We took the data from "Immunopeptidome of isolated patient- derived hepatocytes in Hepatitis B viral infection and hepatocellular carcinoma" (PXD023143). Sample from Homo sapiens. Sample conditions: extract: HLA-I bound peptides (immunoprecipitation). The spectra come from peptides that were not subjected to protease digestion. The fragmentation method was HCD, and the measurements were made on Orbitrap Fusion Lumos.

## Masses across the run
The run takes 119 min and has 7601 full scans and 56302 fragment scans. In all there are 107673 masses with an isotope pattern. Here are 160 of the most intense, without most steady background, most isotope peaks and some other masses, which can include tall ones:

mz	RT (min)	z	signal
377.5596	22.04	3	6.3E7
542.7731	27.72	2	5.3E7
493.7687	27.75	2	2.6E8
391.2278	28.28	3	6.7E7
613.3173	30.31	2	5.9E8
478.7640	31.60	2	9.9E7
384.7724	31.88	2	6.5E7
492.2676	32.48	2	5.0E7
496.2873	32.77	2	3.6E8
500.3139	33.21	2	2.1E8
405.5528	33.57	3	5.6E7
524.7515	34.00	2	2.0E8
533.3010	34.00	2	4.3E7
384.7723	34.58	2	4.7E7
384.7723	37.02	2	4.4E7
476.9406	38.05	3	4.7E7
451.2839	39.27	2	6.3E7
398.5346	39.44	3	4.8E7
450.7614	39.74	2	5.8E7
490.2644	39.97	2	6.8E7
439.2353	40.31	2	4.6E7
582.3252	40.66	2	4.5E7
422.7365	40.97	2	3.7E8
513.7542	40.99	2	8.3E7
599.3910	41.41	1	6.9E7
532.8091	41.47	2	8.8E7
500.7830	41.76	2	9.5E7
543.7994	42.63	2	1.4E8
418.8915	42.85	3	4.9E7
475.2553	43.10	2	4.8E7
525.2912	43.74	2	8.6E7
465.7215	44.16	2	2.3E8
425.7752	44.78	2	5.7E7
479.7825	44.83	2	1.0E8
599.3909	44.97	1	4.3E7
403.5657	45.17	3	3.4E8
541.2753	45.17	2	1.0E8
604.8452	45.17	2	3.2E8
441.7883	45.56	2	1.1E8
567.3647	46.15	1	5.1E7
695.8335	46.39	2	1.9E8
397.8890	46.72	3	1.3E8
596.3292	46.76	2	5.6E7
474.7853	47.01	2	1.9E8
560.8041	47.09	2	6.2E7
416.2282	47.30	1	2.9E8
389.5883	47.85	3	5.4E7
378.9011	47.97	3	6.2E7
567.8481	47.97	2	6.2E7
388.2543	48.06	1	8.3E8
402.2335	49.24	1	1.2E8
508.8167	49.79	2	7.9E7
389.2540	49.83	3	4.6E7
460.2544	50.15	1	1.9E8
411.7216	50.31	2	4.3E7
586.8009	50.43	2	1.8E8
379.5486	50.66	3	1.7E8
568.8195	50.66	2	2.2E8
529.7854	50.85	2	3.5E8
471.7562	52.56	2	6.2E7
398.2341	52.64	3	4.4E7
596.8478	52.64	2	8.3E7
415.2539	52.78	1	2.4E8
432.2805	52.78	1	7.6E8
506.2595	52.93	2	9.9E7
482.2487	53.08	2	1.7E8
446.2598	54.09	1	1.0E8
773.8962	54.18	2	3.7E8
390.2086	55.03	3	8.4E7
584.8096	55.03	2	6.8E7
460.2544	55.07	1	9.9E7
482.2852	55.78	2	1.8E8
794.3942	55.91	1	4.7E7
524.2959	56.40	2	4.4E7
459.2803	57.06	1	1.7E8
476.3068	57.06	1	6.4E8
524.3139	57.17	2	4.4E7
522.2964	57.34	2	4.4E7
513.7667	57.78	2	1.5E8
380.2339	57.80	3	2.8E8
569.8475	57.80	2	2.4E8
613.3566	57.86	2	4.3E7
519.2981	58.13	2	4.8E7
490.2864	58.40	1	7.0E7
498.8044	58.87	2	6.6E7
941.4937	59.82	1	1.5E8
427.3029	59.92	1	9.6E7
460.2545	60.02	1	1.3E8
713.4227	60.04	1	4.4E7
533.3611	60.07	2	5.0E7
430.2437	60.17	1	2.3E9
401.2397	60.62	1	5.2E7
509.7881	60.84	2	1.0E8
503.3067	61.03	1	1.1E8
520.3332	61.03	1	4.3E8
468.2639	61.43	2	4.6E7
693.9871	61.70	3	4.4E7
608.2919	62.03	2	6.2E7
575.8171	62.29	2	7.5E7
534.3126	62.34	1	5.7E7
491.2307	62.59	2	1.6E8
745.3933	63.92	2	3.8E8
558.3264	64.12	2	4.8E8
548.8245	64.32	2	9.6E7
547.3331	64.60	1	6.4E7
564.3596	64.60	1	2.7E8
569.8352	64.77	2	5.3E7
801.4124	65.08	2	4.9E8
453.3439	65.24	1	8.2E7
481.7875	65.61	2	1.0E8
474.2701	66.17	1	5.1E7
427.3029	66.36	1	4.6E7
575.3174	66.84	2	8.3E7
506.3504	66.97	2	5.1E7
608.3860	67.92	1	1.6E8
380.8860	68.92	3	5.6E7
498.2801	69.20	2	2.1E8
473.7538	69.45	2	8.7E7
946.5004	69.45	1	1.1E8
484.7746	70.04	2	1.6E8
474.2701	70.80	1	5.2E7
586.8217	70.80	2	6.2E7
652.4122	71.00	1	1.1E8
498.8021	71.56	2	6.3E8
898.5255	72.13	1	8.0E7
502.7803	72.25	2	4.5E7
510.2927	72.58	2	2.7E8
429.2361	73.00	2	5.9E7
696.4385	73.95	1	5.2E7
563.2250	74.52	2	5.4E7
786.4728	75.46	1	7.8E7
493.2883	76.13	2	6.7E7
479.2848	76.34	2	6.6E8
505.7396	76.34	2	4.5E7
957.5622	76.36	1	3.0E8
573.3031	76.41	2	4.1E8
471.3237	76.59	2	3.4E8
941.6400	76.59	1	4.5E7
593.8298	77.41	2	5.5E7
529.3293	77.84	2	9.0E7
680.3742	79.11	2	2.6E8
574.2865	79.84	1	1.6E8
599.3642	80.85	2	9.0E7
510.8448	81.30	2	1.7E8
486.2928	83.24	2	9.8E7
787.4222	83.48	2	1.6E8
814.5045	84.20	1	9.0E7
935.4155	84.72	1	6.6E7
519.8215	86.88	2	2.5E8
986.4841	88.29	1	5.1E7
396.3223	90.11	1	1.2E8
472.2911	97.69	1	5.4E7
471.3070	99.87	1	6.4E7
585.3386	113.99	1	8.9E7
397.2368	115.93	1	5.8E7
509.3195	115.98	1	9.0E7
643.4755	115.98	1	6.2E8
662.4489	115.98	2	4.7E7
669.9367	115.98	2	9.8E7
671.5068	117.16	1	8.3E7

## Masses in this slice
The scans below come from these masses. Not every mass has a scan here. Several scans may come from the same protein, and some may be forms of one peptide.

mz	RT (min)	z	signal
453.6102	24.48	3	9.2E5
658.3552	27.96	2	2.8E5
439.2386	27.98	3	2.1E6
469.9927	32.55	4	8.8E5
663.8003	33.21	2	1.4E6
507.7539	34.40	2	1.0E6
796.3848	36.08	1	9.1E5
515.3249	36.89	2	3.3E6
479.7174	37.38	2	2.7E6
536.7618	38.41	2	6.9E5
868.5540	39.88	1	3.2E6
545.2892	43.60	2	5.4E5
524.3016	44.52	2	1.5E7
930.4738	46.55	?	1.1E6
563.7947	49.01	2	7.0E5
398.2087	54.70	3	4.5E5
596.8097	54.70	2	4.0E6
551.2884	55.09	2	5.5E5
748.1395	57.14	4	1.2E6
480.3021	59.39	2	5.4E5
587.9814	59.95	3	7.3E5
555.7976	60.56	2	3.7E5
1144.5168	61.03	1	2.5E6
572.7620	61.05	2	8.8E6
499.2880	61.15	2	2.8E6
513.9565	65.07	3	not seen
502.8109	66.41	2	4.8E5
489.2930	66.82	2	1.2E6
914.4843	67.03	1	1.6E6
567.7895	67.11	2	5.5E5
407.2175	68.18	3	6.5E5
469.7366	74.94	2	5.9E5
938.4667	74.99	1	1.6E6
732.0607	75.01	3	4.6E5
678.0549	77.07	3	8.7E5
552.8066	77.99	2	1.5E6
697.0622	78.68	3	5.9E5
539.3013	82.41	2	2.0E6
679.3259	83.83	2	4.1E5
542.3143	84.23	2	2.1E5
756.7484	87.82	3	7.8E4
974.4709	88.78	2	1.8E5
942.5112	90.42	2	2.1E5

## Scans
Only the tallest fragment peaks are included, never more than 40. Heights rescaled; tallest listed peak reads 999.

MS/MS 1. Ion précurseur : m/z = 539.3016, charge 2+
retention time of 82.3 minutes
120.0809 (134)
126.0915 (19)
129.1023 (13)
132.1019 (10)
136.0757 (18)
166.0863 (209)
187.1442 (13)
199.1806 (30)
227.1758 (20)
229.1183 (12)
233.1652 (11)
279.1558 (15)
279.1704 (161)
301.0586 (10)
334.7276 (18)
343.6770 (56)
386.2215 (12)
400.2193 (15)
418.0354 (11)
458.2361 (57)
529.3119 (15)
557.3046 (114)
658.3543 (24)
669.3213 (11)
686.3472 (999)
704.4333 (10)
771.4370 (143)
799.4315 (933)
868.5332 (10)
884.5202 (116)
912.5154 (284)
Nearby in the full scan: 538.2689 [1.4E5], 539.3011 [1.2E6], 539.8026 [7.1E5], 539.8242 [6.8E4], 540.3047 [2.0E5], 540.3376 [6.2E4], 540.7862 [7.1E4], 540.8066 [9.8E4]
ID: RDSVVEILF [firm]
Ions assigned:
y(1)	166.09
y(2)	279.17
b(4)	458.24
b(5)	557.30
b(5)++	279.16
b(6)	686.35
b(6)++	343.68
b(7)	799.43
b(7)++	400.22
b(8)	912.52
b(6)-NH3	669.32
a(5)	529.31
a(6)	658.35
a(7)	771.44
a(8)	884.52
internal IL-CO	199.18
internal IL	227.18
internal VE	229.12
imm(F)	120.08

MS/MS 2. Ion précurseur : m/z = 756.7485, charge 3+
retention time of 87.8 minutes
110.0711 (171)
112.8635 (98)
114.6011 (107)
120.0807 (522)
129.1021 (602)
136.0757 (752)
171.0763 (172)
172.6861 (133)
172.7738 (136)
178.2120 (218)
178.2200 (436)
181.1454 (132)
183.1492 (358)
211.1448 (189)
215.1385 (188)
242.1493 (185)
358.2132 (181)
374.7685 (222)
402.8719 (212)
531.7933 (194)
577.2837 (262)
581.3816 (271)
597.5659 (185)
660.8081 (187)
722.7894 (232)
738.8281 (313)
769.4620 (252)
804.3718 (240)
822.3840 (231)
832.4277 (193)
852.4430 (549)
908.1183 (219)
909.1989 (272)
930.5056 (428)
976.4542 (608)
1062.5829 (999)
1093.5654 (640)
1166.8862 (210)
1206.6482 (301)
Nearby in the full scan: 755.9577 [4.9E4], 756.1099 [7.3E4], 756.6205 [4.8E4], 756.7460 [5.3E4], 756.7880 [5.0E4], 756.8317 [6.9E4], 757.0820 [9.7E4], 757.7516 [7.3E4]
ID: AGIENKFGLYLPLFKPSVSTS [good]
Ions assigned:
y(6)	577.28
y(8)	852.44
y(10)	1062.58
y(10)++	531.79
b(3)	242.15
b(9)	930.51
b(10)	1093.57
b(11)	1206.65
internal LP-CO	183.15
internal LP	211.14
internal PLF	358.21
imm(F)	120.08
imm(Y)	136.08

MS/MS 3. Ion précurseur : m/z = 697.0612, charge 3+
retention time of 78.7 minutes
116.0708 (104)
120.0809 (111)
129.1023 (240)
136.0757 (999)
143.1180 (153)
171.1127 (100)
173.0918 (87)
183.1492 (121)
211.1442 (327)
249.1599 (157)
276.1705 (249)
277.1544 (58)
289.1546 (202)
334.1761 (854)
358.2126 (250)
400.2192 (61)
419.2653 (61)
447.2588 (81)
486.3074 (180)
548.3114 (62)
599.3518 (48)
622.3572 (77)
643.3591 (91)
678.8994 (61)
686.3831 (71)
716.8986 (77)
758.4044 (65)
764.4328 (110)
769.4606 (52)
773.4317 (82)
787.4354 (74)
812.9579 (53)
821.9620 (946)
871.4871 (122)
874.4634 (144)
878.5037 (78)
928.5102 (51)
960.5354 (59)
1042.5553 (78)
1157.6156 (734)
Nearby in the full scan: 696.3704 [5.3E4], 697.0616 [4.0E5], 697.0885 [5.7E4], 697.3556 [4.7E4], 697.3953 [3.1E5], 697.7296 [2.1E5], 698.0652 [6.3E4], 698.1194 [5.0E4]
ID: GLYLPLFKPSVSTSKAIGGGP [firm]
Ions assigned:
y(1)	116.07
y(2)	173.09
y(5)	400.22
y(7)	599.35
y(8)	686.38
y(9)	787.44
y(10)	874.46
y(13)	1157.62
y(14)++	643.36
y(15)++	716.90
y(16)++	773.43
y(17)++	821.96
y(18)++	878.50
b(2)	171.11
b(3)	334.18
b(4)	447.26
y(12)-H2O	1042.56
y(16)-H2O++	764.43
y(17)-H2O++	812.96
a(2)	143.12
a(4)	419.27
internal LP-CO	183.15
internal LP	211.14
internal LY-CO	249.16
internal FK	276.17
internal LY	277.15
internal PLF	358.21
internal PLFK	486.31
imm(F)	120.08
imm(Y)	136.08

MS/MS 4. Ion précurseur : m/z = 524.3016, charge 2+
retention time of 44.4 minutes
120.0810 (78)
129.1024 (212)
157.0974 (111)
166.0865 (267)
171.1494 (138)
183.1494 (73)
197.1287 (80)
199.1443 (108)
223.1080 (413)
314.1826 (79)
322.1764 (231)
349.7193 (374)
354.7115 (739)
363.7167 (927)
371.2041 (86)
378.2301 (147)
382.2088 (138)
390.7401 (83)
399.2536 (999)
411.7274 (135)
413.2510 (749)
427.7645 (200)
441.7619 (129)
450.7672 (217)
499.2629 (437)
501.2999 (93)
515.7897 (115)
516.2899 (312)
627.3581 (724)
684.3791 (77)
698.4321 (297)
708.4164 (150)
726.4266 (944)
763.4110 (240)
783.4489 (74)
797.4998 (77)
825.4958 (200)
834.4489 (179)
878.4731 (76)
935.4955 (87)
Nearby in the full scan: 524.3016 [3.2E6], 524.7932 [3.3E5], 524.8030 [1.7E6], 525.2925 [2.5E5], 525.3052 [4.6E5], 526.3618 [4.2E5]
ID: RDVQKVVGF [firm]
Ions assigned:
y(1)	166.09
y(2)	223.11
y(3)	322.18
b(3)	371.20
b(4)	499.26
b(5)	627.36
b(5)++	314.18
b(6)	726.43
b(6)++	363.72
b(7)	825.50
b(7)++	413.25
b(8)++	441.76
b(6)-H2O	708.42
b(6)-H2O++	354.71
a(6)	698.43
a(7)	797.50
prec-NH3++	515.79
internal VG-CO	129.10
internal VG	157.10
internal VV-CO	171.15
internal VV	199.14
imm(F)	120.08

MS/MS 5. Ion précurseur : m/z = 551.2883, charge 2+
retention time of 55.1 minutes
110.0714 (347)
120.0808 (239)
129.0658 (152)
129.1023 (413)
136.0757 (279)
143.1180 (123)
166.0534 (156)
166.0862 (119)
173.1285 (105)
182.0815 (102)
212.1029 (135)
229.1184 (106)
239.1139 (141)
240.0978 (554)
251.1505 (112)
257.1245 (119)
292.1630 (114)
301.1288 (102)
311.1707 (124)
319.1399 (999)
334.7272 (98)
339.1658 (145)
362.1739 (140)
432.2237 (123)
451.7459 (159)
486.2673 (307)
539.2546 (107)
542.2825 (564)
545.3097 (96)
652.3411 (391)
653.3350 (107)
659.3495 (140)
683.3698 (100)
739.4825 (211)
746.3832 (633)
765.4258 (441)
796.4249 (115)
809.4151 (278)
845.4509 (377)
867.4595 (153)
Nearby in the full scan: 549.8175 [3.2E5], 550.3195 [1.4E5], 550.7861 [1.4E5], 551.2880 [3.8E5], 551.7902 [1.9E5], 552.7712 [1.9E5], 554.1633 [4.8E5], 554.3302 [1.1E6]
ID: QQVSNLIHY [firm]
Ions assigned:
y(1)	182.08
y(2)	319.14
y(3)	432.22
y(4)	545.31
y(5)	659.35
y(6)	746.38
y(7)	845.45
b(2)	257.12
y(2)-H2O	301.13
b(2)-H2O	239.11
b(2)-NH3	240.10
b(3)-NH3	339.17
b(5)-H2O	539.25
b(6)-H2O	652.34
b(7)-H2O	765.43
b(8)-H2O++	451.75
prec-H2O++	542.28
internal IH	251.15
imm(H)	110.07
imm(Y)	136.08

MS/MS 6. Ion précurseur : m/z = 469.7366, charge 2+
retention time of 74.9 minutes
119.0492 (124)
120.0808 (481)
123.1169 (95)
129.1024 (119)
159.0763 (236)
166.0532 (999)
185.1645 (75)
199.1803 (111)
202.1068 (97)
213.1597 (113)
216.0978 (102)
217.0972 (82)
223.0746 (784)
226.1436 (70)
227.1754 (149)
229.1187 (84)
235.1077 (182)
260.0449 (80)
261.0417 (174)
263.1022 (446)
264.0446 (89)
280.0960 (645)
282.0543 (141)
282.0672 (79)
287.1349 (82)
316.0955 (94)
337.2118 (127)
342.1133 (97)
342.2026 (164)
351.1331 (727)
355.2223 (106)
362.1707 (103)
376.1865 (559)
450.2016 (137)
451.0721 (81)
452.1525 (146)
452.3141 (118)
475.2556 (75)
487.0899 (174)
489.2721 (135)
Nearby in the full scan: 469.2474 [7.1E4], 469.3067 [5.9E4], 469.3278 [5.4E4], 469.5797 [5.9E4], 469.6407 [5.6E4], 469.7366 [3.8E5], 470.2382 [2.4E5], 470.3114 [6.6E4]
ID: FDILVAGGM(+15.99) [firm]
Ions assigned:
y(1)	166.05
y(2)	223.07
y(3)	280.10
y(4)	351.13
y(5)	450.20
b(2)	263.10
b(3)	376.19
b(4)	489.27
y(2)-CH4SO	159.08
y(3)-CH4SO	216.10
y(4)-CH4SO	287.13
a(2)	235.11
internal LV-CO	185.16
internal IL-CO	199.18
internal LV	213.16
internal IL	227.18
internal DI	229.12
internal DIL	342.20
imm(F)	120.08

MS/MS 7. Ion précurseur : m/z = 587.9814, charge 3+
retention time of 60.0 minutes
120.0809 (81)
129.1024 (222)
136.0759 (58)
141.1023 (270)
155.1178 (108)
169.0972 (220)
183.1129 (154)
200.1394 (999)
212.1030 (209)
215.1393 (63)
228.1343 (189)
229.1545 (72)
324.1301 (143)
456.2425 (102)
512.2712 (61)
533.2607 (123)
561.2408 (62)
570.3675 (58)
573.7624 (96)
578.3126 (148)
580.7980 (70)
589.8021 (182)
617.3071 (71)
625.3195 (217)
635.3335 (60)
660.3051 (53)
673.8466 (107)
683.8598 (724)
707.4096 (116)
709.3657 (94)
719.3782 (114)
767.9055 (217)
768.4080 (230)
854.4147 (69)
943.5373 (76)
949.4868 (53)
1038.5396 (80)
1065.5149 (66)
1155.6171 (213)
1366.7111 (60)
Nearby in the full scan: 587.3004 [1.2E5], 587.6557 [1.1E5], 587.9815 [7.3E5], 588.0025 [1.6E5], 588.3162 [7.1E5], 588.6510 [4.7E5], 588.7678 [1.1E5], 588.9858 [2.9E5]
ID: NLPAPNPDHVGGYKLAV [good]
Ions assigned:
y(7)	707.41
y(9)	943.54
y(11)	1155.62
y(11)++	578.31
y(12)++	635.33
y(13)	1366.71
y(13)++	683.86
y(14)++	719.38
y(15)++	767.91
y(15)+++	512.27
b(2)	228.13
a(2)	200.14
internal PA-CO	141.10
internal PA	169.10
internal PN	212.10
internal PNPDH	561.24
imm(Y)	136.08
y(15)++ 13C	768.41

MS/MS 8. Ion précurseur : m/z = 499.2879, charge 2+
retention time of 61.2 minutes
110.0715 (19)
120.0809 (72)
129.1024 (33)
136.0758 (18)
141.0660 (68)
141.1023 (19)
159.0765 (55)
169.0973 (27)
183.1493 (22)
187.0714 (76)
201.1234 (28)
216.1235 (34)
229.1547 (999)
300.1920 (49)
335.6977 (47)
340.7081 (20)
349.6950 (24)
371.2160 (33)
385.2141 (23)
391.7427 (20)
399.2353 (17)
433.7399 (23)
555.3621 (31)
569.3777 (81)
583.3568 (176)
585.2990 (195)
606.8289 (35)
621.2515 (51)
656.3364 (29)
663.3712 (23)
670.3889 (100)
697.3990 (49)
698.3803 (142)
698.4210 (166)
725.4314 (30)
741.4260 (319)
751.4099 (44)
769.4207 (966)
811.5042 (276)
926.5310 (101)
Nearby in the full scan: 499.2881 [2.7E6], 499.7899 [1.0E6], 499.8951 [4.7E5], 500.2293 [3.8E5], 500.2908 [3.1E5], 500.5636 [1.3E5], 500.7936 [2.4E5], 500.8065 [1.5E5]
ID: ADIERIAPL [firm]
Ions assigned:
y(2)	229.15
y(3)	300.19
y(5)	569.38
y(6)	698.42
y(7)	811.50
y(8)	926.53
b(2)	187.07
b(5)	585.30
b(6)	698.38
b(6)++	349.70
b(7)	769.42
b(7)++	385.21
b(8)++	433.74
y(6)-H2O++	340.71
b(7)-H2O	751.41
a(2)	159.08
a(6)	670.39
a(7)	741.43
internal AP-CO	141.10
internal AP	169.10
internal IER	399.24

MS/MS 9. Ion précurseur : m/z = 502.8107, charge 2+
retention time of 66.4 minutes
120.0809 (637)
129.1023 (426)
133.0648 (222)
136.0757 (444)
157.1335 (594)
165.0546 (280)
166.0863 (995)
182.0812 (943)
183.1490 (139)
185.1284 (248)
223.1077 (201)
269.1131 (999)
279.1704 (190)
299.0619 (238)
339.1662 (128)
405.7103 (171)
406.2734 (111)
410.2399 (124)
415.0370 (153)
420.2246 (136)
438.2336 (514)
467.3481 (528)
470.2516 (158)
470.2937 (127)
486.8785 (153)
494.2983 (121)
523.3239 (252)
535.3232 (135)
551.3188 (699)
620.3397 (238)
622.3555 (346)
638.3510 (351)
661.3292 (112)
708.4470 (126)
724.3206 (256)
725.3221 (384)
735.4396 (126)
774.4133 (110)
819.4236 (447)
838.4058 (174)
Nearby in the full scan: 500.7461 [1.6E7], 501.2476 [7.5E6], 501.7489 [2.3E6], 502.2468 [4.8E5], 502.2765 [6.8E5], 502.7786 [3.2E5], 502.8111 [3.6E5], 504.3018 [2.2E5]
ID: KDILKQLF [good]
Ions assigned:
y(1)	166.09
y(2)	279.17
y(4)	535.32
b(4)	470.29
b(6)-H2O	708.45
prec-NH3++	494.30
imm(F)	120.08

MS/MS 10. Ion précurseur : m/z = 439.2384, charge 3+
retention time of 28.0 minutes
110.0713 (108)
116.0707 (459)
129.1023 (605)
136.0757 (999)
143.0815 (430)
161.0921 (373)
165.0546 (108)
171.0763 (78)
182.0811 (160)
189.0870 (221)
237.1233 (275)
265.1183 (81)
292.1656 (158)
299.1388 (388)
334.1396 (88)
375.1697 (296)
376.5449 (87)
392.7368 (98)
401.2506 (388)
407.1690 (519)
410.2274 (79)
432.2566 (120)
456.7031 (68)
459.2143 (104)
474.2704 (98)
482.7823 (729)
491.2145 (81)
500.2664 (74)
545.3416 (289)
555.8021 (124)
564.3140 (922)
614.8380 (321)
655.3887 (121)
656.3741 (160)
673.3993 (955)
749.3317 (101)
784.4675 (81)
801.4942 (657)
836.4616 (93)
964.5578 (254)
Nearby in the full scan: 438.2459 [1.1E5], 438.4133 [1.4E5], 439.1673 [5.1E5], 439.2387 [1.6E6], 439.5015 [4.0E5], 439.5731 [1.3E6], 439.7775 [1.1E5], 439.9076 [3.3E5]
ID: STYYKQLREK [firm]
Ions assigned:
y(3)	432.26
y(4)	545.34
y(5)	673.40
y(6)	801.49
y(6)++	401.25
y(7)	964.56
y(7)++	482.78
y(8)++	564.31
y(8)+++	376.54
y(9)++	614.84
y(9)+++	410.23
b(2)	189.09
y(1)-H2O	129.10
y(5)-H2O	655.39
y(5)-NH3	656.37
y(6)-NH3	784.47
y(6)-NH3++	392.74
y(7)-NH3++	474.27
y(8)-NH3++	555.80
b(2)-H2O	171.08
b(3)-H2O	334.14
a(2)	161.09
internal TY-CO	237.12
internal TY	265.12
internal YK	292.17
imm(Y)	136.08

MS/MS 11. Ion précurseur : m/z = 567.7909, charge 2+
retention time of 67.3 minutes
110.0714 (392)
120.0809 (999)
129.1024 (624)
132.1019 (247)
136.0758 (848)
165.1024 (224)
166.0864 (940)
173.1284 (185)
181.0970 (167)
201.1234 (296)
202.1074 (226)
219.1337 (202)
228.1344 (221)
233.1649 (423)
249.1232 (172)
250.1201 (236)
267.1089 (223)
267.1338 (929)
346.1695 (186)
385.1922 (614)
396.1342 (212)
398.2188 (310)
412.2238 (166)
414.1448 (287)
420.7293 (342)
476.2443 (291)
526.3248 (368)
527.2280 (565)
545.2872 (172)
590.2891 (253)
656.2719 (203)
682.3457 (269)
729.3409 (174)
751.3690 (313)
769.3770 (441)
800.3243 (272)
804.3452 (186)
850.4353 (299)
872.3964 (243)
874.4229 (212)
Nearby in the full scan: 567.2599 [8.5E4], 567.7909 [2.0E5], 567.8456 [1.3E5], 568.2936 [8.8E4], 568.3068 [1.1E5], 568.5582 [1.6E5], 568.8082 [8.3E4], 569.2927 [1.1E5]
ID: FLHFHSVTF [firm]
Ions assigned:
y(1)	166.09
y(2)	267.13
y(5)	590.29
y(7)	874.42
b(3)	398.22
b(4)	545.29
b(5)	682.35
b(6)	769.38
b(6)++	385.19
y(2)-H2O	249.12
b(6)-H2O	751.37
b(7)-H2O	850.44
b(8)-H2O++	476.24
a(2)	233.16
internal VT-CO	173.13
internal VT	201.12
imm(H)	110.07
imm(F)	120.08

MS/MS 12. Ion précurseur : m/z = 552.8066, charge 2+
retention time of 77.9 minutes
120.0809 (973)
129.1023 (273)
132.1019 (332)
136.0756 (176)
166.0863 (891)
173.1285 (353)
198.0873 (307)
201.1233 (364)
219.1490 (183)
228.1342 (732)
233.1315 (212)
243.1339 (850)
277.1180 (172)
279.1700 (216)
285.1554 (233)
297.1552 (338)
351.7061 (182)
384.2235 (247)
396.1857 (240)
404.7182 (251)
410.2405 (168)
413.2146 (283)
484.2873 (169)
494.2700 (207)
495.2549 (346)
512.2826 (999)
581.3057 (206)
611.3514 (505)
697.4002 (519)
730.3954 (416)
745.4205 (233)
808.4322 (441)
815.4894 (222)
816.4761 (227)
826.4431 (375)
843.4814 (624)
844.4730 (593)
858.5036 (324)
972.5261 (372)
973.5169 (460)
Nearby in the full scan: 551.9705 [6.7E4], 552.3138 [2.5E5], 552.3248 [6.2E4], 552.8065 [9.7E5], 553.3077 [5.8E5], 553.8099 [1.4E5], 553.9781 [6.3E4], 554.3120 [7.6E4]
ID: VQQGVVQSLF [firm]
Ions assigned:
y(1)	166.09
y(2)	279.17
b(2)	228.13
b(4)	413.21
b(5)	512.28
b(6)	611.35
b(8)	826.44
b(4)-NH3	396.19
b(5)-NH3	495.25
b(8)-H2O	808.43
a(5)	484.29
internal SL-CO	173.13
internal SL	201.12
internal QGV	285.16
internal QGVV	384.22
imm(F)	120.08

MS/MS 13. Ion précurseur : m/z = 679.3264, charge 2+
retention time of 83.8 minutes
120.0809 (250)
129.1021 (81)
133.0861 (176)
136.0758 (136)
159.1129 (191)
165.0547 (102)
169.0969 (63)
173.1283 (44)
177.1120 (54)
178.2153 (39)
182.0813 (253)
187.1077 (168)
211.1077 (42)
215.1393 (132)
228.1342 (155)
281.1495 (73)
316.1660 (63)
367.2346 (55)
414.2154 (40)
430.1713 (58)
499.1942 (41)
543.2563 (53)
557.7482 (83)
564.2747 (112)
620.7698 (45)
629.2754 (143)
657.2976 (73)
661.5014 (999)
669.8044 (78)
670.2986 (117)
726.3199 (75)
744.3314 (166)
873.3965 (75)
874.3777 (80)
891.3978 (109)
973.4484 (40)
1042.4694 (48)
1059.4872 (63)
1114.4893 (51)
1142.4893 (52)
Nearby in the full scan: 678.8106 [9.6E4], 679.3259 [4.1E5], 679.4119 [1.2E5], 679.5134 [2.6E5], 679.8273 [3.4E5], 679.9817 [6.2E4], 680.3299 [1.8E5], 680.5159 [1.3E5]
ID: VQWENSFVSVY [firm]
Ions assigned:
y(1)	182.08
y(2)	281.15
b(2)	228.13
b(3)	414.22
b(4)	543.26
b(5)	657.30
b(6)	744.33
b(7)	891.40
b(2)-NH3	211.11
b(6)-H2O	726.32
b(7)-H2O	873.40
b(7)-NH3	874.38
b(8)-NH3	973.45
b(9)-H2O	1059.49
internal WEN	430.17
imm(F)	120.08
imm(Y)	136.08

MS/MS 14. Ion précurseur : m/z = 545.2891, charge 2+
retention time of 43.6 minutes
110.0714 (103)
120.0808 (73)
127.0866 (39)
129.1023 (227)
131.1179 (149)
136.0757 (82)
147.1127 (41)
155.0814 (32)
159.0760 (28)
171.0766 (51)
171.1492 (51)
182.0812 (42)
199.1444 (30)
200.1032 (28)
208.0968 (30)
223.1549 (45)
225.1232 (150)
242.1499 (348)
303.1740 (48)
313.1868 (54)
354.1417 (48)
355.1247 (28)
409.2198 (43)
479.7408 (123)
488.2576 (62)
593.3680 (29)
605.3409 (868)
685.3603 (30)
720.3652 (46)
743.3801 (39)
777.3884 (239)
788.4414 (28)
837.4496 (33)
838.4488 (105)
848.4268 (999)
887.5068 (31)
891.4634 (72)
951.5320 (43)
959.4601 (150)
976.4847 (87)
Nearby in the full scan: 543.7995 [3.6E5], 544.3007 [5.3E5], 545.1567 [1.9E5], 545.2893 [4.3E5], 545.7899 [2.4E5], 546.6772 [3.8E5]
ID: IQAGDPVARY [firm]
Ions assigned:
y(1)	182.08
y(3)	409.22
y(5)	605.34
y(5)++	303.17
y(6)	720.37
y(7)	777.39
y(8)	848.43
y(9)	976.48
b(2)	242.15
b(3)	313.19
y(9)-NH3	959.46
y(9)-H2O++	479.74
b(2)-NH3	225.12
b(9)-NH3	891.46
internal QA	200.10
imm(Y)	136.08

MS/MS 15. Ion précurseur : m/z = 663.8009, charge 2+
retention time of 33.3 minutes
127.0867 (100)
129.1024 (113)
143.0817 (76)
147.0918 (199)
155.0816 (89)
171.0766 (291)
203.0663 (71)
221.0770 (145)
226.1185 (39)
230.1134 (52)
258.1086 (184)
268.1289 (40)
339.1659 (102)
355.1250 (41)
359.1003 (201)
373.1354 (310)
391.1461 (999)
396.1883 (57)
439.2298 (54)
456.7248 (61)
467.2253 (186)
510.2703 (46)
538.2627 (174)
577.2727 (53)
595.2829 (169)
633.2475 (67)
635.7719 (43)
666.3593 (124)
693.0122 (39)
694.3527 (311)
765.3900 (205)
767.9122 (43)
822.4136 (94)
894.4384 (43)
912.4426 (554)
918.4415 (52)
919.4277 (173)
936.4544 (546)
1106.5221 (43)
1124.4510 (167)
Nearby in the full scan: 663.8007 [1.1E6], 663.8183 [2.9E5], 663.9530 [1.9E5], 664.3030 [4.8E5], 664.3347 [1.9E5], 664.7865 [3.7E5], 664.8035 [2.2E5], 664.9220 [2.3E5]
ID: unassigned

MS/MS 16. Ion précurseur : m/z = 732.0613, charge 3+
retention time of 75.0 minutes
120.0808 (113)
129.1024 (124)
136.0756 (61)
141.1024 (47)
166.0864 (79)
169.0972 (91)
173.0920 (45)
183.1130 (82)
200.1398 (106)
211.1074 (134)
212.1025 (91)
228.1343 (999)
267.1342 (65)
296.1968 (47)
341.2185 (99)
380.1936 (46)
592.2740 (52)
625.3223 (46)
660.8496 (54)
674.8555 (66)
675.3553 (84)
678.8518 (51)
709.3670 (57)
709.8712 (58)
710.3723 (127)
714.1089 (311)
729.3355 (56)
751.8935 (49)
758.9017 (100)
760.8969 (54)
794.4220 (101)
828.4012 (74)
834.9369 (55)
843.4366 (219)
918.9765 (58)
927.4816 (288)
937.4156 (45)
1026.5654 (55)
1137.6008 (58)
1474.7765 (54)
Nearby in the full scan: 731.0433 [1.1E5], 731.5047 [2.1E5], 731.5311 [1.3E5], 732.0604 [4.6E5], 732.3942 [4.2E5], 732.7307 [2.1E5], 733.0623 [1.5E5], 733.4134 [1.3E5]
ID: INLPAPNPDHVGGYKLAVATF [good]
Ions assigned:
y(1)	166.09
y(2)	267.13
y(10)	1026.57
y(14)	1474.78
y(16)++	843.44
y(18)++	927.48
b(2)	228.13
b(3)	341.22
y(18)-NH3++	918.98
b(2)-NH3	211.11
a(2)	200.14
internal PA-CO	141.10
internal PA	169.10
internal AT	173.09
internal PN	212.10
internal PAPN	380.19
internal PAPNPD	592.27
imm(F)	120.08
imm(Y)	136.08

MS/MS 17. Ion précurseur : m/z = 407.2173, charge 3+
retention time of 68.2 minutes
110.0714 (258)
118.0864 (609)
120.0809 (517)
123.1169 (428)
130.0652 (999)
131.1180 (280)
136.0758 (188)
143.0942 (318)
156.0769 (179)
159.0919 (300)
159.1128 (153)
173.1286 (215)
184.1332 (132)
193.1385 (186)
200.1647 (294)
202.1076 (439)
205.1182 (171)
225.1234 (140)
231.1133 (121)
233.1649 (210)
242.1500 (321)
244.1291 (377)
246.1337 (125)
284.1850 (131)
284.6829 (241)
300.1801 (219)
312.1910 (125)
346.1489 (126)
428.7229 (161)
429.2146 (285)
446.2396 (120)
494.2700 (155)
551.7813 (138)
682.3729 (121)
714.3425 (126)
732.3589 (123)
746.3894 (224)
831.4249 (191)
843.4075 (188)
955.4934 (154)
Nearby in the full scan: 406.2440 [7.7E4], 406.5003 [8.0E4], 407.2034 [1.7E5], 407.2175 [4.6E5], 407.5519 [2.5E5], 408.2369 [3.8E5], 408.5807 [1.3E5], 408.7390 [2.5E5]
ID: LQFHRFWSV [firm]
Ions assigned:
y(1)	118.09
y(2)	205.12
y(6)	831.42
b(2)	242.15
b(5)	682.37
b(8)++	551.78
b(2)-NH3	225.12
imm(H)	110.07
imm(F)	120.08
imm(W)	159.09

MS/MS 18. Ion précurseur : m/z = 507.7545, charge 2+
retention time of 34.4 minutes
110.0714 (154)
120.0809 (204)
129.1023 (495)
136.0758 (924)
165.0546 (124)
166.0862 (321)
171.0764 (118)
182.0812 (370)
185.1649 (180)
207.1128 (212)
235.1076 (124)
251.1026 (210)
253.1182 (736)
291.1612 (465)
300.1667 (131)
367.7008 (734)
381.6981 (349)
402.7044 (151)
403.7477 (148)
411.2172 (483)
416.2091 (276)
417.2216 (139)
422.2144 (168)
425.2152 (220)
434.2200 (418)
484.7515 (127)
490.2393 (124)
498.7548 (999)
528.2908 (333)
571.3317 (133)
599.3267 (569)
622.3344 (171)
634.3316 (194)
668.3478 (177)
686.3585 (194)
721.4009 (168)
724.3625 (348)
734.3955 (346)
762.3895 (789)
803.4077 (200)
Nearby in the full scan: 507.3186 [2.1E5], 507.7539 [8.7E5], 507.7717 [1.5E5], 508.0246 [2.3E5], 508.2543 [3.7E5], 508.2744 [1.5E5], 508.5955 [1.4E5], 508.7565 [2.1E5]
ID: RENKAYSF [firm]
Ions assigned:
y(1)	166.09
y(2)	253.12
b(4)	528.29
b(5)	599.33
b(5)++	300.17
b(6)	762.39
b(6)++	381.70
b(7)++	425.22
y(2)-H2O	235.11
b(5)-H2O++	291.16
b(7)-H2O++	416.21
a(5)	571.33
a(6)	734.40
internal YS	251.10
imm(F)	120.08
imm(Y)	136.08

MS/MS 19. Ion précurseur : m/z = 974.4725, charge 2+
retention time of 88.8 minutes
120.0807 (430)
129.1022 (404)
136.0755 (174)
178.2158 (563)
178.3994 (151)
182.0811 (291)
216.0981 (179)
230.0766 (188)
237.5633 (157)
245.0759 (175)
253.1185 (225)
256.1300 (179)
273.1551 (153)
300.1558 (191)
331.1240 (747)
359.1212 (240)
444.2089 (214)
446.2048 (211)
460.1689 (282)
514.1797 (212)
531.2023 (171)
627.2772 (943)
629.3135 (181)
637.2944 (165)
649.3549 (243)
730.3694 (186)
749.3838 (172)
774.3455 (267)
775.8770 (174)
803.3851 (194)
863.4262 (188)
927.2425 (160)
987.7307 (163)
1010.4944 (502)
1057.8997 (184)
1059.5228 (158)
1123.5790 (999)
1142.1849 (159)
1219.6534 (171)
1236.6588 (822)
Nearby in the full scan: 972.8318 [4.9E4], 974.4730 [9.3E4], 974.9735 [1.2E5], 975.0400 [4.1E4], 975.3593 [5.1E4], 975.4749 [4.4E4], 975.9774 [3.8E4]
ID: KSGTIFDNFLITNDEAY [firm]
Ions assigned:
y(1)	182.08
y(2)	253.12
b(3)	273.16
b(7)	749.38
b(8)	863.43
b(9)	1010.49
b(10)	1123.58
b(11)	1236.66
b(3)-NH3	256.13
internal TND	331.12
internal NDE	359.12
internal ITND	444.21
internal TNDE	460.17
imm(F)	120.08
imm(Y)	136.08

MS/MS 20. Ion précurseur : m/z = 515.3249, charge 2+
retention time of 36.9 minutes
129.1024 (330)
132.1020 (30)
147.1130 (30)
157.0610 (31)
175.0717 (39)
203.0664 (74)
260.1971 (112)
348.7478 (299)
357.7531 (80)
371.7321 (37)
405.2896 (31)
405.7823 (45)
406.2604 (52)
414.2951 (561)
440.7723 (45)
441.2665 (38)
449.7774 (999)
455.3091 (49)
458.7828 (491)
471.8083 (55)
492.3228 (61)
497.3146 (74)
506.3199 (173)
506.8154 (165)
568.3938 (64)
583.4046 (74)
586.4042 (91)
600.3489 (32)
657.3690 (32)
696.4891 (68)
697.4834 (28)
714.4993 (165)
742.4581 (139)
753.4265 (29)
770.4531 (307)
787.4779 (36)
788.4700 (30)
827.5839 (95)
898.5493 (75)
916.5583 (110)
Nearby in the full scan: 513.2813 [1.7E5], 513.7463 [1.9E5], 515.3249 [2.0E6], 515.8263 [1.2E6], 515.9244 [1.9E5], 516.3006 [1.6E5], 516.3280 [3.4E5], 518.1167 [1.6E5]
ID: SDLKRGLKI [firm]
Ions assigned:
y(1)	132.10
y(2)	260.20
y(5)	586.40
y(6)	714.50
y(6)++	357.75
y(7)	827.58
y(7)++	414.30
y(8)++	471.81
b(2)	203.07
b(5)	600.35
b(6)	657.37
b(7)	770.45
b(8)	898.55
b(8)++	449.78
y(7)-NH3++	405.78
b(7)-NH3	753.43
b(8)-H2O++	440.77
b(8)-NH3++	441.27
a(2)	175.07
a(7)	742.46
prec-H2O++	506.32
prec-NH3++	506.82
internal LKRG	455.31

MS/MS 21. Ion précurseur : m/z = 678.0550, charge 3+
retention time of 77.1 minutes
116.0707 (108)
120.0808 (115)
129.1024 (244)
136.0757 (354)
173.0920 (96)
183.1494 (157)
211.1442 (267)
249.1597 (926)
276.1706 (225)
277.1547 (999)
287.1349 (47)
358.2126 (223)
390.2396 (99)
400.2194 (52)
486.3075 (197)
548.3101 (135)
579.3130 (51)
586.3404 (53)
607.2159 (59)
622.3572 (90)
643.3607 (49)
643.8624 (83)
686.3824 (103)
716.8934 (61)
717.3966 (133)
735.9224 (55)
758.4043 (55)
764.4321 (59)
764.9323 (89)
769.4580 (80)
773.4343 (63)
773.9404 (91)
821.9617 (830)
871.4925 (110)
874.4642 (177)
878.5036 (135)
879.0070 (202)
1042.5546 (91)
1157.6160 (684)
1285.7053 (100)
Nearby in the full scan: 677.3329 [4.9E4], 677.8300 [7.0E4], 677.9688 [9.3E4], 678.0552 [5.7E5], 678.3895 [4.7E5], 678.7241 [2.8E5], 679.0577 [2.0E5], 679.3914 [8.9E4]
Against scan 3, the neutral mass is about 57.02 Da lighter. The peaks in common include that scan's y(8), y(10), y(13), y(14)++, y(15)++, y(16)++, y(17)++ and y(18)++. Shifted by that mass: scan 3's b(3) to 277.15 (b(2) here), b(4) to 390.24 (b(3) here).
ID: LYLPLFKPSVSTSKAIGGGP [firm]
Ions assigned:
y(1)	116.07
y(2)	173.09
y(4)	287.13
y(5)	400.22
y(8)	686.38
y(10)	874.46
y(13)	1157.62
y(13)++	579.31
y(14)	1285.71
y(14)++	643.36
y(15)++	716.89
y(16)++	773.43
y(17)++	821.96
y(17)+++	548.31
y(18)++	878.50
b(2)	277.15
b(3)	390.24
y(12)-H2O	1042.55
y(16)-H2O++	764.43
a(2)	249.16
internal LP-CO	183.15
internal LP	211.14
internal FK	276.17
internal PLF	358.21
internal PLFK	486.31
imm(F)	120.08
imm(Y)	136.08
y(16)-H2O++ 13C	764.93
y(16)++ 13C	773.94
y(18)++ 13C	879.01

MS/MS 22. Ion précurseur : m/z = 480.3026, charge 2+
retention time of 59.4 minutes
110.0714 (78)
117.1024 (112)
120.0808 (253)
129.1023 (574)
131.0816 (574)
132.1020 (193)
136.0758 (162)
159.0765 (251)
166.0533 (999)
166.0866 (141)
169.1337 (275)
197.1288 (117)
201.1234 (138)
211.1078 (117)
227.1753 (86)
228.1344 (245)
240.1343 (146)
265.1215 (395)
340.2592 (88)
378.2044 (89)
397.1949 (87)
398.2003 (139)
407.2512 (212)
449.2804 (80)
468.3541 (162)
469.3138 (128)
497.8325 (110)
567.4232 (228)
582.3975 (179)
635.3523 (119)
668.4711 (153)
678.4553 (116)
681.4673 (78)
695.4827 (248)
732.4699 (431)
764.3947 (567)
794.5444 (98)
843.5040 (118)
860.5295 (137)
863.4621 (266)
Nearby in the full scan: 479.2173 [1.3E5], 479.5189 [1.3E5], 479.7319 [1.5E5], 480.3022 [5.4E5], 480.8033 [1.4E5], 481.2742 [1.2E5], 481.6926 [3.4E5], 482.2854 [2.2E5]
ID: VQKLLLVM(+15.99) [firm]
Ions assigned:
y(1)	166.05
y(2)	265.12
y(3)	378.20
y(6)	732.47
y(7)	860.53
b(2)	228.13
b(4)	469.31
b(5)	582.40
b(6)	695.48
b(7)	794.54
y(2)-CH4SO	201.12
y(6)-CH4SO	668.47
y(7)-NH3	843.50
b(2)-NH3	211.11
b(6)-NH3	678.46
internal LLL	340.26
internal KLLL	468.35

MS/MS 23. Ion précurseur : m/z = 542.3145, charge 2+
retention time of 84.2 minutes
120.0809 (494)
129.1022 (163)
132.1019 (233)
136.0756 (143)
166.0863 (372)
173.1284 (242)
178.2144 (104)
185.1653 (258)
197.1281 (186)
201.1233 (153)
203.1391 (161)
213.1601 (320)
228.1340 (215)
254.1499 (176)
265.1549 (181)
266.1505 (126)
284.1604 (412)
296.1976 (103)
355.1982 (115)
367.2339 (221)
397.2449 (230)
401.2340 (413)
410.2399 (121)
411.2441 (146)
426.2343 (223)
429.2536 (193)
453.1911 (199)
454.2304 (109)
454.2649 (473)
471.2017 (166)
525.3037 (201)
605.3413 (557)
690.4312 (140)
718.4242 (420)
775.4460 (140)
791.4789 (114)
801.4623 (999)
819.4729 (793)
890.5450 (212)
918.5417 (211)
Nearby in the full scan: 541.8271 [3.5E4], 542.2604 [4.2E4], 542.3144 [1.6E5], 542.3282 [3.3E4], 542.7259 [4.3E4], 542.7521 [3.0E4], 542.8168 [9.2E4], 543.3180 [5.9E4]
ID: RLTSFITVF [tentative]; or STFRLLTVF [speculative]
Another sequence also explains some of the peaks.
Ions assigned for the first candidate:
y(1)	166.09
y(2)	265.15
b(5)	605.34
b(6)	718.42
b(7)	819.47
b(7)++	410.24
b(8)	918.54
b(7)-H2O	801.46
b(7)-H2O++	401.23
a(6)	690.43
a(7)	791.48
a(8)	890.55
internal TV-CO	173.13
internal TV	201.12
imm(F)	120.08

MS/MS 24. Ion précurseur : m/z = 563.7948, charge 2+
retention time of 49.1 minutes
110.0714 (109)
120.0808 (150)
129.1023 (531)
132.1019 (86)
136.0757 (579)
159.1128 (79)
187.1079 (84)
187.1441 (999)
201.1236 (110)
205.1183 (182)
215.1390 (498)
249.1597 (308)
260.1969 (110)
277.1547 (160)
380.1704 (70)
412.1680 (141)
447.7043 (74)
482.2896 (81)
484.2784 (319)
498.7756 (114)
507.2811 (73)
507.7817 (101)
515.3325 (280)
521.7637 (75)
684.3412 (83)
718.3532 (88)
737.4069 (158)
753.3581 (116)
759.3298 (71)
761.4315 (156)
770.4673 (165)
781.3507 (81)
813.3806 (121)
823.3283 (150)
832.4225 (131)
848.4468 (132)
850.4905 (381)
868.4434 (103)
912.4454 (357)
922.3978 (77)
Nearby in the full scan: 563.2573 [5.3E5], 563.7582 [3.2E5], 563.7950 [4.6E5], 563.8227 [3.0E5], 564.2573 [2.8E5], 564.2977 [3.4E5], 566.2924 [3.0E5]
ID: TLVEKM(+15.99)NYI [firm]
Ions assigned:
y(1)	132.10
y(5)	684.34
y(6)	813.38
y(7)	912.45
b(2)	215.14
b(7)	832.42
y(2)-H2O	277.15
y(7)-CH4SO	848.45
a(2)	187.14
imm(Y)	136.08

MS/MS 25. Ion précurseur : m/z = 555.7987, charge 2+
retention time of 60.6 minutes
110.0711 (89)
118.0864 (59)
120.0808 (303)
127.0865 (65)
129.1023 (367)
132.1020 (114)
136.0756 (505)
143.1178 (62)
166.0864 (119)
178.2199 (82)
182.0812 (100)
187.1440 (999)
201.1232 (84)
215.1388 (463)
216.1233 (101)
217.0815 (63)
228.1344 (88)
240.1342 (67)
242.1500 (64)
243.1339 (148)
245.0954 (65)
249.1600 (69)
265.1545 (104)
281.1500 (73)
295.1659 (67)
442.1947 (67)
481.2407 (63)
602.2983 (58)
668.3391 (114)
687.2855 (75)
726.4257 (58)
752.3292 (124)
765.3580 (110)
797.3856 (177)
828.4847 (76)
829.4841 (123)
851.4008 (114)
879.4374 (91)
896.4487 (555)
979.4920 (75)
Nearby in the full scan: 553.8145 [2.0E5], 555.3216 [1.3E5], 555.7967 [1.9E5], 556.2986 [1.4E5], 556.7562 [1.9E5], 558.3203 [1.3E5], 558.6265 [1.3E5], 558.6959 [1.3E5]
Against scan 24, the neutral mass is about 15.99 Da lighter. Shared peaks include scan 24's b(2) and y(1). Moved by the same mass: that scan's y(5) to 668.34, y(6) to 797.39, y(7) to 896.45.
ID: TLVEKMNYI [firm]
Ions assigned:
y(1)	132.10
y(2)	295.17
y(5)	668.34
y(6)	797.39
y(7)	896.45
b(2)	215.14
b(8)	979.49
y(7)-NH3	879.44
b(8)-H2O++	481.24
a(2)	187.14
imm(Y)	136.08

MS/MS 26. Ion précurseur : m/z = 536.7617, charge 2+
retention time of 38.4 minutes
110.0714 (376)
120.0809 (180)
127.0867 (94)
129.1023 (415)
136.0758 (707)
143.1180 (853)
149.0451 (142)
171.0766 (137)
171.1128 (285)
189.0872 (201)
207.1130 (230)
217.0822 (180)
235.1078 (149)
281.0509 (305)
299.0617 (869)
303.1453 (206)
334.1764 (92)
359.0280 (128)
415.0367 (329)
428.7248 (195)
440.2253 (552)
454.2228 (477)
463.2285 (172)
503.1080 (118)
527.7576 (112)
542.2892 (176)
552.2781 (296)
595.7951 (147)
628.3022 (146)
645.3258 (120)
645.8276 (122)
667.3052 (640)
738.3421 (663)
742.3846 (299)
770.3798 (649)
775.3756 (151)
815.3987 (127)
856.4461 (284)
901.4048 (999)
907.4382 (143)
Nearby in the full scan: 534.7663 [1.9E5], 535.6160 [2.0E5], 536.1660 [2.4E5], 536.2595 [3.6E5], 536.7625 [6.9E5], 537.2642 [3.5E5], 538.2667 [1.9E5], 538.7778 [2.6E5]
ID: SESGPRGVHF [tentative]
Ions assigned:
y(2)	303.15
y(8)	856.45
y(8)++	428.72
b(2)	217.08
b(8)	770.38
b(9)	907.44
b(9)++	454.22
a(2)	189.09
a(8)	742.38
prec-H2O++	527.76
imm(H)	110.07
imm(F)	120.08
Probable co-eluting peptide: AVYADSGNFK (2+, m/z 536.26): b(2) 171.11, b(3) 334.18, y(5) 552.28, y(6) 667.31, y(7) 738.34, y(8) 901.40

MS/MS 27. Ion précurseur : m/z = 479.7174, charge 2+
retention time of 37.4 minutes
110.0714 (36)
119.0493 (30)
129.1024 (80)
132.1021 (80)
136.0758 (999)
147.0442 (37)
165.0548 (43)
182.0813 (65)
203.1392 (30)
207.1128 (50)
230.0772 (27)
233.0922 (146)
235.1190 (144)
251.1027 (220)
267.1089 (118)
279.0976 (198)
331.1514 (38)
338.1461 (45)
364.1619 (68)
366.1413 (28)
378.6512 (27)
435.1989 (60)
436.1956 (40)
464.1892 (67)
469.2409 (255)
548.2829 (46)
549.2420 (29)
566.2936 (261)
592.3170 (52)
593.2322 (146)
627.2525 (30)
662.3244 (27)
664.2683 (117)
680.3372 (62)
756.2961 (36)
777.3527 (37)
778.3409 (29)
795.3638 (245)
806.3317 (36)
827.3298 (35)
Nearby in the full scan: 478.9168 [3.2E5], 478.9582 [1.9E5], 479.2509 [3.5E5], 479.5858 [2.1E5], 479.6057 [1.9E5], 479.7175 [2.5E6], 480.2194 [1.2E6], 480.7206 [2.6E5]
ID: YDNPHEAL [firm]
Ions assigned:
y(1)	132.10
y(2)	203.14
y(4)	469.24
y(5)	566.29
y(6)	680.34
y(7)	795.36
b(2)	279.10
b(5)	627.25
b(6)	756.30
b(6)++	378.65
b(7)	827.33
y(5)-H2O	548.28
y(6)-H2O	662.32
y(7)-H2O	777.35
y(7)-NH3	778.34
a(2)	251.10
internal DN	230.08
internal PH	235.12
internal HE	267.11
internal HEA	338.15
internal PHE	364.16
internal PHEA	435.20
internal DNPH	464.19
imm(H)	110.07
imm(Y)	136.08

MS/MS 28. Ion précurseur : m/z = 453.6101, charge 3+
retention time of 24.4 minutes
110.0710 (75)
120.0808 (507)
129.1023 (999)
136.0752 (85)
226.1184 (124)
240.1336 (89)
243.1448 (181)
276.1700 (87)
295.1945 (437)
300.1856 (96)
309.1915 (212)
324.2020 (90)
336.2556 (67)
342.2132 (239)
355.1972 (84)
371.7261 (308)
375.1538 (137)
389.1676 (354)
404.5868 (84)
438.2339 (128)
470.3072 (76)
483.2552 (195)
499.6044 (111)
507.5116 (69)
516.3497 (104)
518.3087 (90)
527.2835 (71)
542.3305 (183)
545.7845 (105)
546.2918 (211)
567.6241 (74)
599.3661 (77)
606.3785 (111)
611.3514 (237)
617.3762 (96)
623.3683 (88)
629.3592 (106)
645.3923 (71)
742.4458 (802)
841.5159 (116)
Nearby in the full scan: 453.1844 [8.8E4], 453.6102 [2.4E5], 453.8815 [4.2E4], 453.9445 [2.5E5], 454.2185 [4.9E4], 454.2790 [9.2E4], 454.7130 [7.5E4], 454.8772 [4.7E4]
ID: FKNKVPEKQKL [firm]
Ions assigned:
y(4)	516.35
y(5)	645.39
y(6)	742.45
y(6)++	371.73
y(7)	841.52
y(9)++	542.33
y(10)++	606.38
y(10)+++	404.59
b(2)	276.17
b(4)	518.31
b(5)	617.38
b(5)++	309.19
b(5)-H2O	599.37
b(5)-H2O++	300.19
internal NKV	342.21
internal PEK	355.20
internal KNKV	470.31
internal PEKQ	483.26
internal PEKQK	611.35
imm(F)	120.08

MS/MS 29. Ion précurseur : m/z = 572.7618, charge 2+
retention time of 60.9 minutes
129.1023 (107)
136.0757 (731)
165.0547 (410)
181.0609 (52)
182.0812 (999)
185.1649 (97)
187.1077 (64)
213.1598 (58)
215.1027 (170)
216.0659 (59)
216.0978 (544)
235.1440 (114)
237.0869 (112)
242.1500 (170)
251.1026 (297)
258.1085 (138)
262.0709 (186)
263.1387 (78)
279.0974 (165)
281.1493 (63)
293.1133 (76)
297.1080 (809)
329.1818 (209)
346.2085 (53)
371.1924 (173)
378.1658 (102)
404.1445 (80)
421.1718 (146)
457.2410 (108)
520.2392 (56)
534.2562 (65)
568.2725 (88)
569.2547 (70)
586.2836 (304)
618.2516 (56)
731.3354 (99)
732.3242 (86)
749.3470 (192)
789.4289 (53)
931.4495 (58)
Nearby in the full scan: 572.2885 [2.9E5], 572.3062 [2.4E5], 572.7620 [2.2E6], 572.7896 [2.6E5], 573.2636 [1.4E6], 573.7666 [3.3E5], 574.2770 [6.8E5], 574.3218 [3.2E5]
ID: SQIQEYVDY [firm]
Ions assigned:
y(1)	182.08
y(2)	297.11
b(2)	216.10
b(3)	329.18
b(4)	457.24
b(5)	586.28
b(6)	749.35
y(2)-H2O	279.10
y(3)-H2O	378.17
b(5)-H2O	568.27
b(5)-NH3	569.25
b(6)-H2O	731.34
b(6)-NH3	732.32
internal VD-CO	187.11
internal VD	215.10
internal YV-CO	235.14
internal QI	242.15
internal QE	258.11
internal YV	263.14
internal EY	293.11
internal IQE	371.19
internal QEY	421.17
internal QEYV	520.24
internal IQEY	534.26
imm(Y)	136.08

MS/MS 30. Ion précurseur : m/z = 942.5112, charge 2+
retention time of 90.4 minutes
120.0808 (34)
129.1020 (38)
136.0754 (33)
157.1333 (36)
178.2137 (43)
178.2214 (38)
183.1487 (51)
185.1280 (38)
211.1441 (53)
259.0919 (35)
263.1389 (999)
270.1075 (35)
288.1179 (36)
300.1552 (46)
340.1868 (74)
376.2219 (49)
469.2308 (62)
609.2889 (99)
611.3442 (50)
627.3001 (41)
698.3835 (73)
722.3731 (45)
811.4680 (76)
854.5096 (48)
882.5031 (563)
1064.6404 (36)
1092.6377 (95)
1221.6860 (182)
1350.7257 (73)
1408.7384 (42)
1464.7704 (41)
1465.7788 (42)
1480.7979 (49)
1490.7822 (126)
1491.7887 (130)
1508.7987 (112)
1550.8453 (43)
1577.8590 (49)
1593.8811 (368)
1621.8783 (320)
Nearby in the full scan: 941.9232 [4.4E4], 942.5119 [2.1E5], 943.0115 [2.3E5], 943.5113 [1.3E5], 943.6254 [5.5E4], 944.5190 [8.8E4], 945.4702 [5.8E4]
ID: LADIERIAPLEEGTLPF [firm]
Ions assigned:
y(2)	263.14
y(3)	376.22
b(2)	185.13
b(3)	300.16
b(6)	698.38
b(7)	811.47
b(8)	882.50
b(10)	1092.64
b(11)	1221.69
b(11)++	611.34
b(12)	1350.73
b(14)	1508.80
b(15)	1621.88
b(14)-H2O	1490.78
a(2)	157.13
a(8)	854.51
a(10)	1064.64
a(14)	1480.80
a(15)	1593.88
internal PL-CO	183.15
internal PL	211.14
internal EE	259.09
internal EGT-H2O	270.11
internal EGT	288.12
internal PLE	340.19
internal PLEE	469.23
internal PLEEGT	627.30
imm(F)	120.08
b(14)-H2O 13C	1491.79

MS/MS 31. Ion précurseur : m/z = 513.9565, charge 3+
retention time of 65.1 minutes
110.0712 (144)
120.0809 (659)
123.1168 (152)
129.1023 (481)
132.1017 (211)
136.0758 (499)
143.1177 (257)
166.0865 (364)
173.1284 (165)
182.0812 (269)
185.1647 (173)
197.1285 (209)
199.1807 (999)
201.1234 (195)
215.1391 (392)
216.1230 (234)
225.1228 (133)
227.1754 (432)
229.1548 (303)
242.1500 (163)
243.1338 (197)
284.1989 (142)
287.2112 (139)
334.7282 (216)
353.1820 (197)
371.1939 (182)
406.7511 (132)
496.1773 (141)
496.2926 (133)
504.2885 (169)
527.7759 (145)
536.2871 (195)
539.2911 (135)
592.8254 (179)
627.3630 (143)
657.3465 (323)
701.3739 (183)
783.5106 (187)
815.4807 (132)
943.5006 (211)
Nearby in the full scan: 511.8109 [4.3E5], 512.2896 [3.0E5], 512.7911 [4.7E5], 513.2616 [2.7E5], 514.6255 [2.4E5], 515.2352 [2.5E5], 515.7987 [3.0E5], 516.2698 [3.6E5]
ID: LLEIQLEHAKQAF [firm]
Ions assigned:
y(1)	166.09
y(6)	701.37
y(8)	943.50
y(9)++	536.29
y(10)++	592.83
y(11)++	657.35
b(2)	227.18
a(2)	199.18
internal EIQ-H2O	353.18
internal EIQ	371.19
imm(H)	110.07
imm(F)	120.08

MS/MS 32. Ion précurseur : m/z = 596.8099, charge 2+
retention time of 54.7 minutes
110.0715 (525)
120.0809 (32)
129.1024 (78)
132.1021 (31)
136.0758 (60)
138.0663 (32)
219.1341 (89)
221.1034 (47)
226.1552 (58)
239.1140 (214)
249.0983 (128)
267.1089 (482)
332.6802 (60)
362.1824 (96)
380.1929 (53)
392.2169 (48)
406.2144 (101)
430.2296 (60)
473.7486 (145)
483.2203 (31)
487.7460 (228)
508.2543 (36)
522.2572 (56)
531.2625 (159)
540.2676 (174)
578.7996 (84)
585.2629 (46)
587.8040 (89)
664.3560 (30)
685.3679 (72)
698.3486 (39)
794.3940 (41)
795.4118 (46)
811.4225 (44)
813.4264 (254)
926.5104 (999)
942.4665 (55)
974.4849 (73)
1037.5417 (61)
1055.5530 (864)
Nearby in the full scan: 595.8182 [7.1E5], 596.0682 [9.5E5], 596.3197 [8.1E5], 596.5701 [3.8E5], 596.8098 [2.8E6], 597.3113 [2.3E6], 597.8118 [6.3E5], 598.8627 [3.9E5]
ID: HELQRFYSL [firm]
Ions assigned:
y(1)	132.10
y(2)	219.13
y(5)	685.37
y(6)	813.43
y(7)	926.51
y(8)	1055.55
b(2)	267.11
b(3)	380.19
b(4)	508.25
b(5)	664.36
b(5)++	332.68
b(6)	811.42
b(6)++	406.21
b(7)	974.48
b(7)++	487.75
b(8)++	531.26
y(6)-H2O	795.41
y(8)-H2O	1037.54
b(2)-H2O	249.10
b(3)-H2O	362.18
b(6)-NH3	794.39
b(8)-H2O++	522.26
a(2)	239.11
prec-H2O++	587.80
imm(H)	110.07
imm(F)	120.08
imm(Y)	136.08

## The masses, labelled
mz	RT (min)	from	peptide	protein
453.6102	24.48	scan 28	FKNKVPEKQKL	COX7A2 (or a close relative)
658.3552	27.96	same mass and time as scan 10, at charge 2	STYYKQLREK	HPD
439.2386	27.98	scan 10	STYYKQLREK	HPD
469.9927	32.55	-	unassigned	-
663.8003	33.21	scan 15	unassigned	-
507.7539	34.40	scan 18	RENKAYSF	GCN1
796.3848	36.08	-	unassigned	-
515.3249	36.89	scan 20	SDLKRGLKI	ACTR10
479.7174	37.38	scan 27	YDNPHEAL	PRPF8
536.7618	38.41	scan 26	SESGPRGVHF (only a guess)	CYBB, if the peptide is right
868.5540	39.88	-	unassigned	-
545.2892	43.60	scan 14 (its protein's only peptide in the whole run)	IQAGDPVARY	POLR2E (rests on one peptide)
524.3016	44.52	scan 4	RDVQKVVGF	SEC24C
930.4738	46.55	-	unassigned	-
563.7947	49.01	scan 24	TLVEKM(+15.99)NYI	HPD
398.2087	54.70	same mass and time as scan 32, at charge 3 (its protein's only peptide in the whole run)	HELQRFYSL	SNX29 (rests on one peptide)
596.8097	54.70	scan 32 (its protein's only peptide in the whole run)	HELQRFYSL	SNX29 (rests on one peptide)
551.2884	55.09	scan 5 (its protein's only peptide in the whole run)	QQVSNLIHY	NCEH1 (rests on one peptide)
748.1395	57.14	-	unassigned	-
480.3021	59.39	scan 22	VQKLLLVM(+15.99)	HBP1
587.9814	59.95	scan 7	NLPAPNPDHVGGYKLAV	SLC25A13
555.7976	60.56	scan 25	TLVEKMNYI	HPD
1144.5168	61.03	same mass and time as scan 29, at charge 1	SQIQEYVDY	HPD
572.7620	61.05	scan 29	SQIQEYVDY	HPD
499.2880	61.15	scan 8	ADIERIAPL	SLC25A13 (or a close relative)
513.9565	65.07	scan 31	LLEIQLEHAKQAF	SLC25A13
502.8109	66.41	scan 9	KDILKQLF	ZNG1E (or a close relative)
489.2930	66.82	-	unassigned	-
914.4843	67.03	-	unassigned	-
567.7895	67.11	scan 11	FLHFHSVTF	HPD
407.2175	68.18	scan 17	LQFHRFWSV	HPD
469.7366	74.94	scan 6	FDILVAGGM(+15.99)	BZW1
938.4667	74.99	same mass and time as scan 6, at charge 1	FDILVAGGM(+15.99)	BZW1
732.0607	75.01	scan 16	INLPAPNPDHVGGYKLAVATF	SLC25A13
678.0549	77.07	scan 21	LYLPLFKPSVSTSKAIGGGP	SLC25A13
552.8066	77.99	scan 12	VQQGVVQSLF	SEC24C
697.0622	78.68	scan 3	GLYLPLFKPSVSTSKAIGGGP	SLC25A13
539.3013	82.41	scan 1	RDSVVEILF	ACTR10
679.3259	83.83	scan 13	VQWENSFVSVY	PRPF8
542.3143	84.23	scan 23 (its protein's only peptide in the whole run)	RLTSFITVF (uncertain)	CUL2, if the peptide is right (rests on one peptide)
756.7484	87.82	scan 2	AGIENKFGLYLPLFKPSVSTS	SLC25A13
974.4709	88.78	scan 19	KSGTIFDNFLITNDEAY	CALR
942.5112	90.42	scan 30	LADIERIAPLEEGTLPF	SLC25A13

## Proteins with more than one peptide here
- Scans 1 and 20: 2 peptides of Actin-related protein 10 (ACTR10, Q9NZ32). These scans cover residues 218-226 and 263-271 of its 417 residues.
- Scans 2, 3, 7, 8, 16, 21, 30 and 31: 8 peptides of Electrogenic aspartate/glutamate antiporter SLC25A13, mitochondrial (SLC25A13, Q9UJS0). These scans cover residues 155-167, 287-303 and 627-675 of its 675 residues. 1 of the peptides could also come from a close relative.
- Scans 4 and 12: 2 peptides of Protein transport protein Sec24C (SEC24C, P53992). These scans cover residues 741-749 and 997-1006 of its 1094 residues.
- Scans 10, 11, 17, 24, 25 and 29: 5 peptides of 4-hydroxyphenylpyruvate dioxygenase (HPD, P32754). These scans cover residues 16-24, 145-153, 204-212, 250-258 and 293-302 of its 393 residues.
- Scans 13 and 27: 2 peptides of Pre-mRNA-processing-splicing factor 8 (PRPF8, Q6P2Q9). These scans cover residues 871-878 and 1168-1178 of its 2335 residues.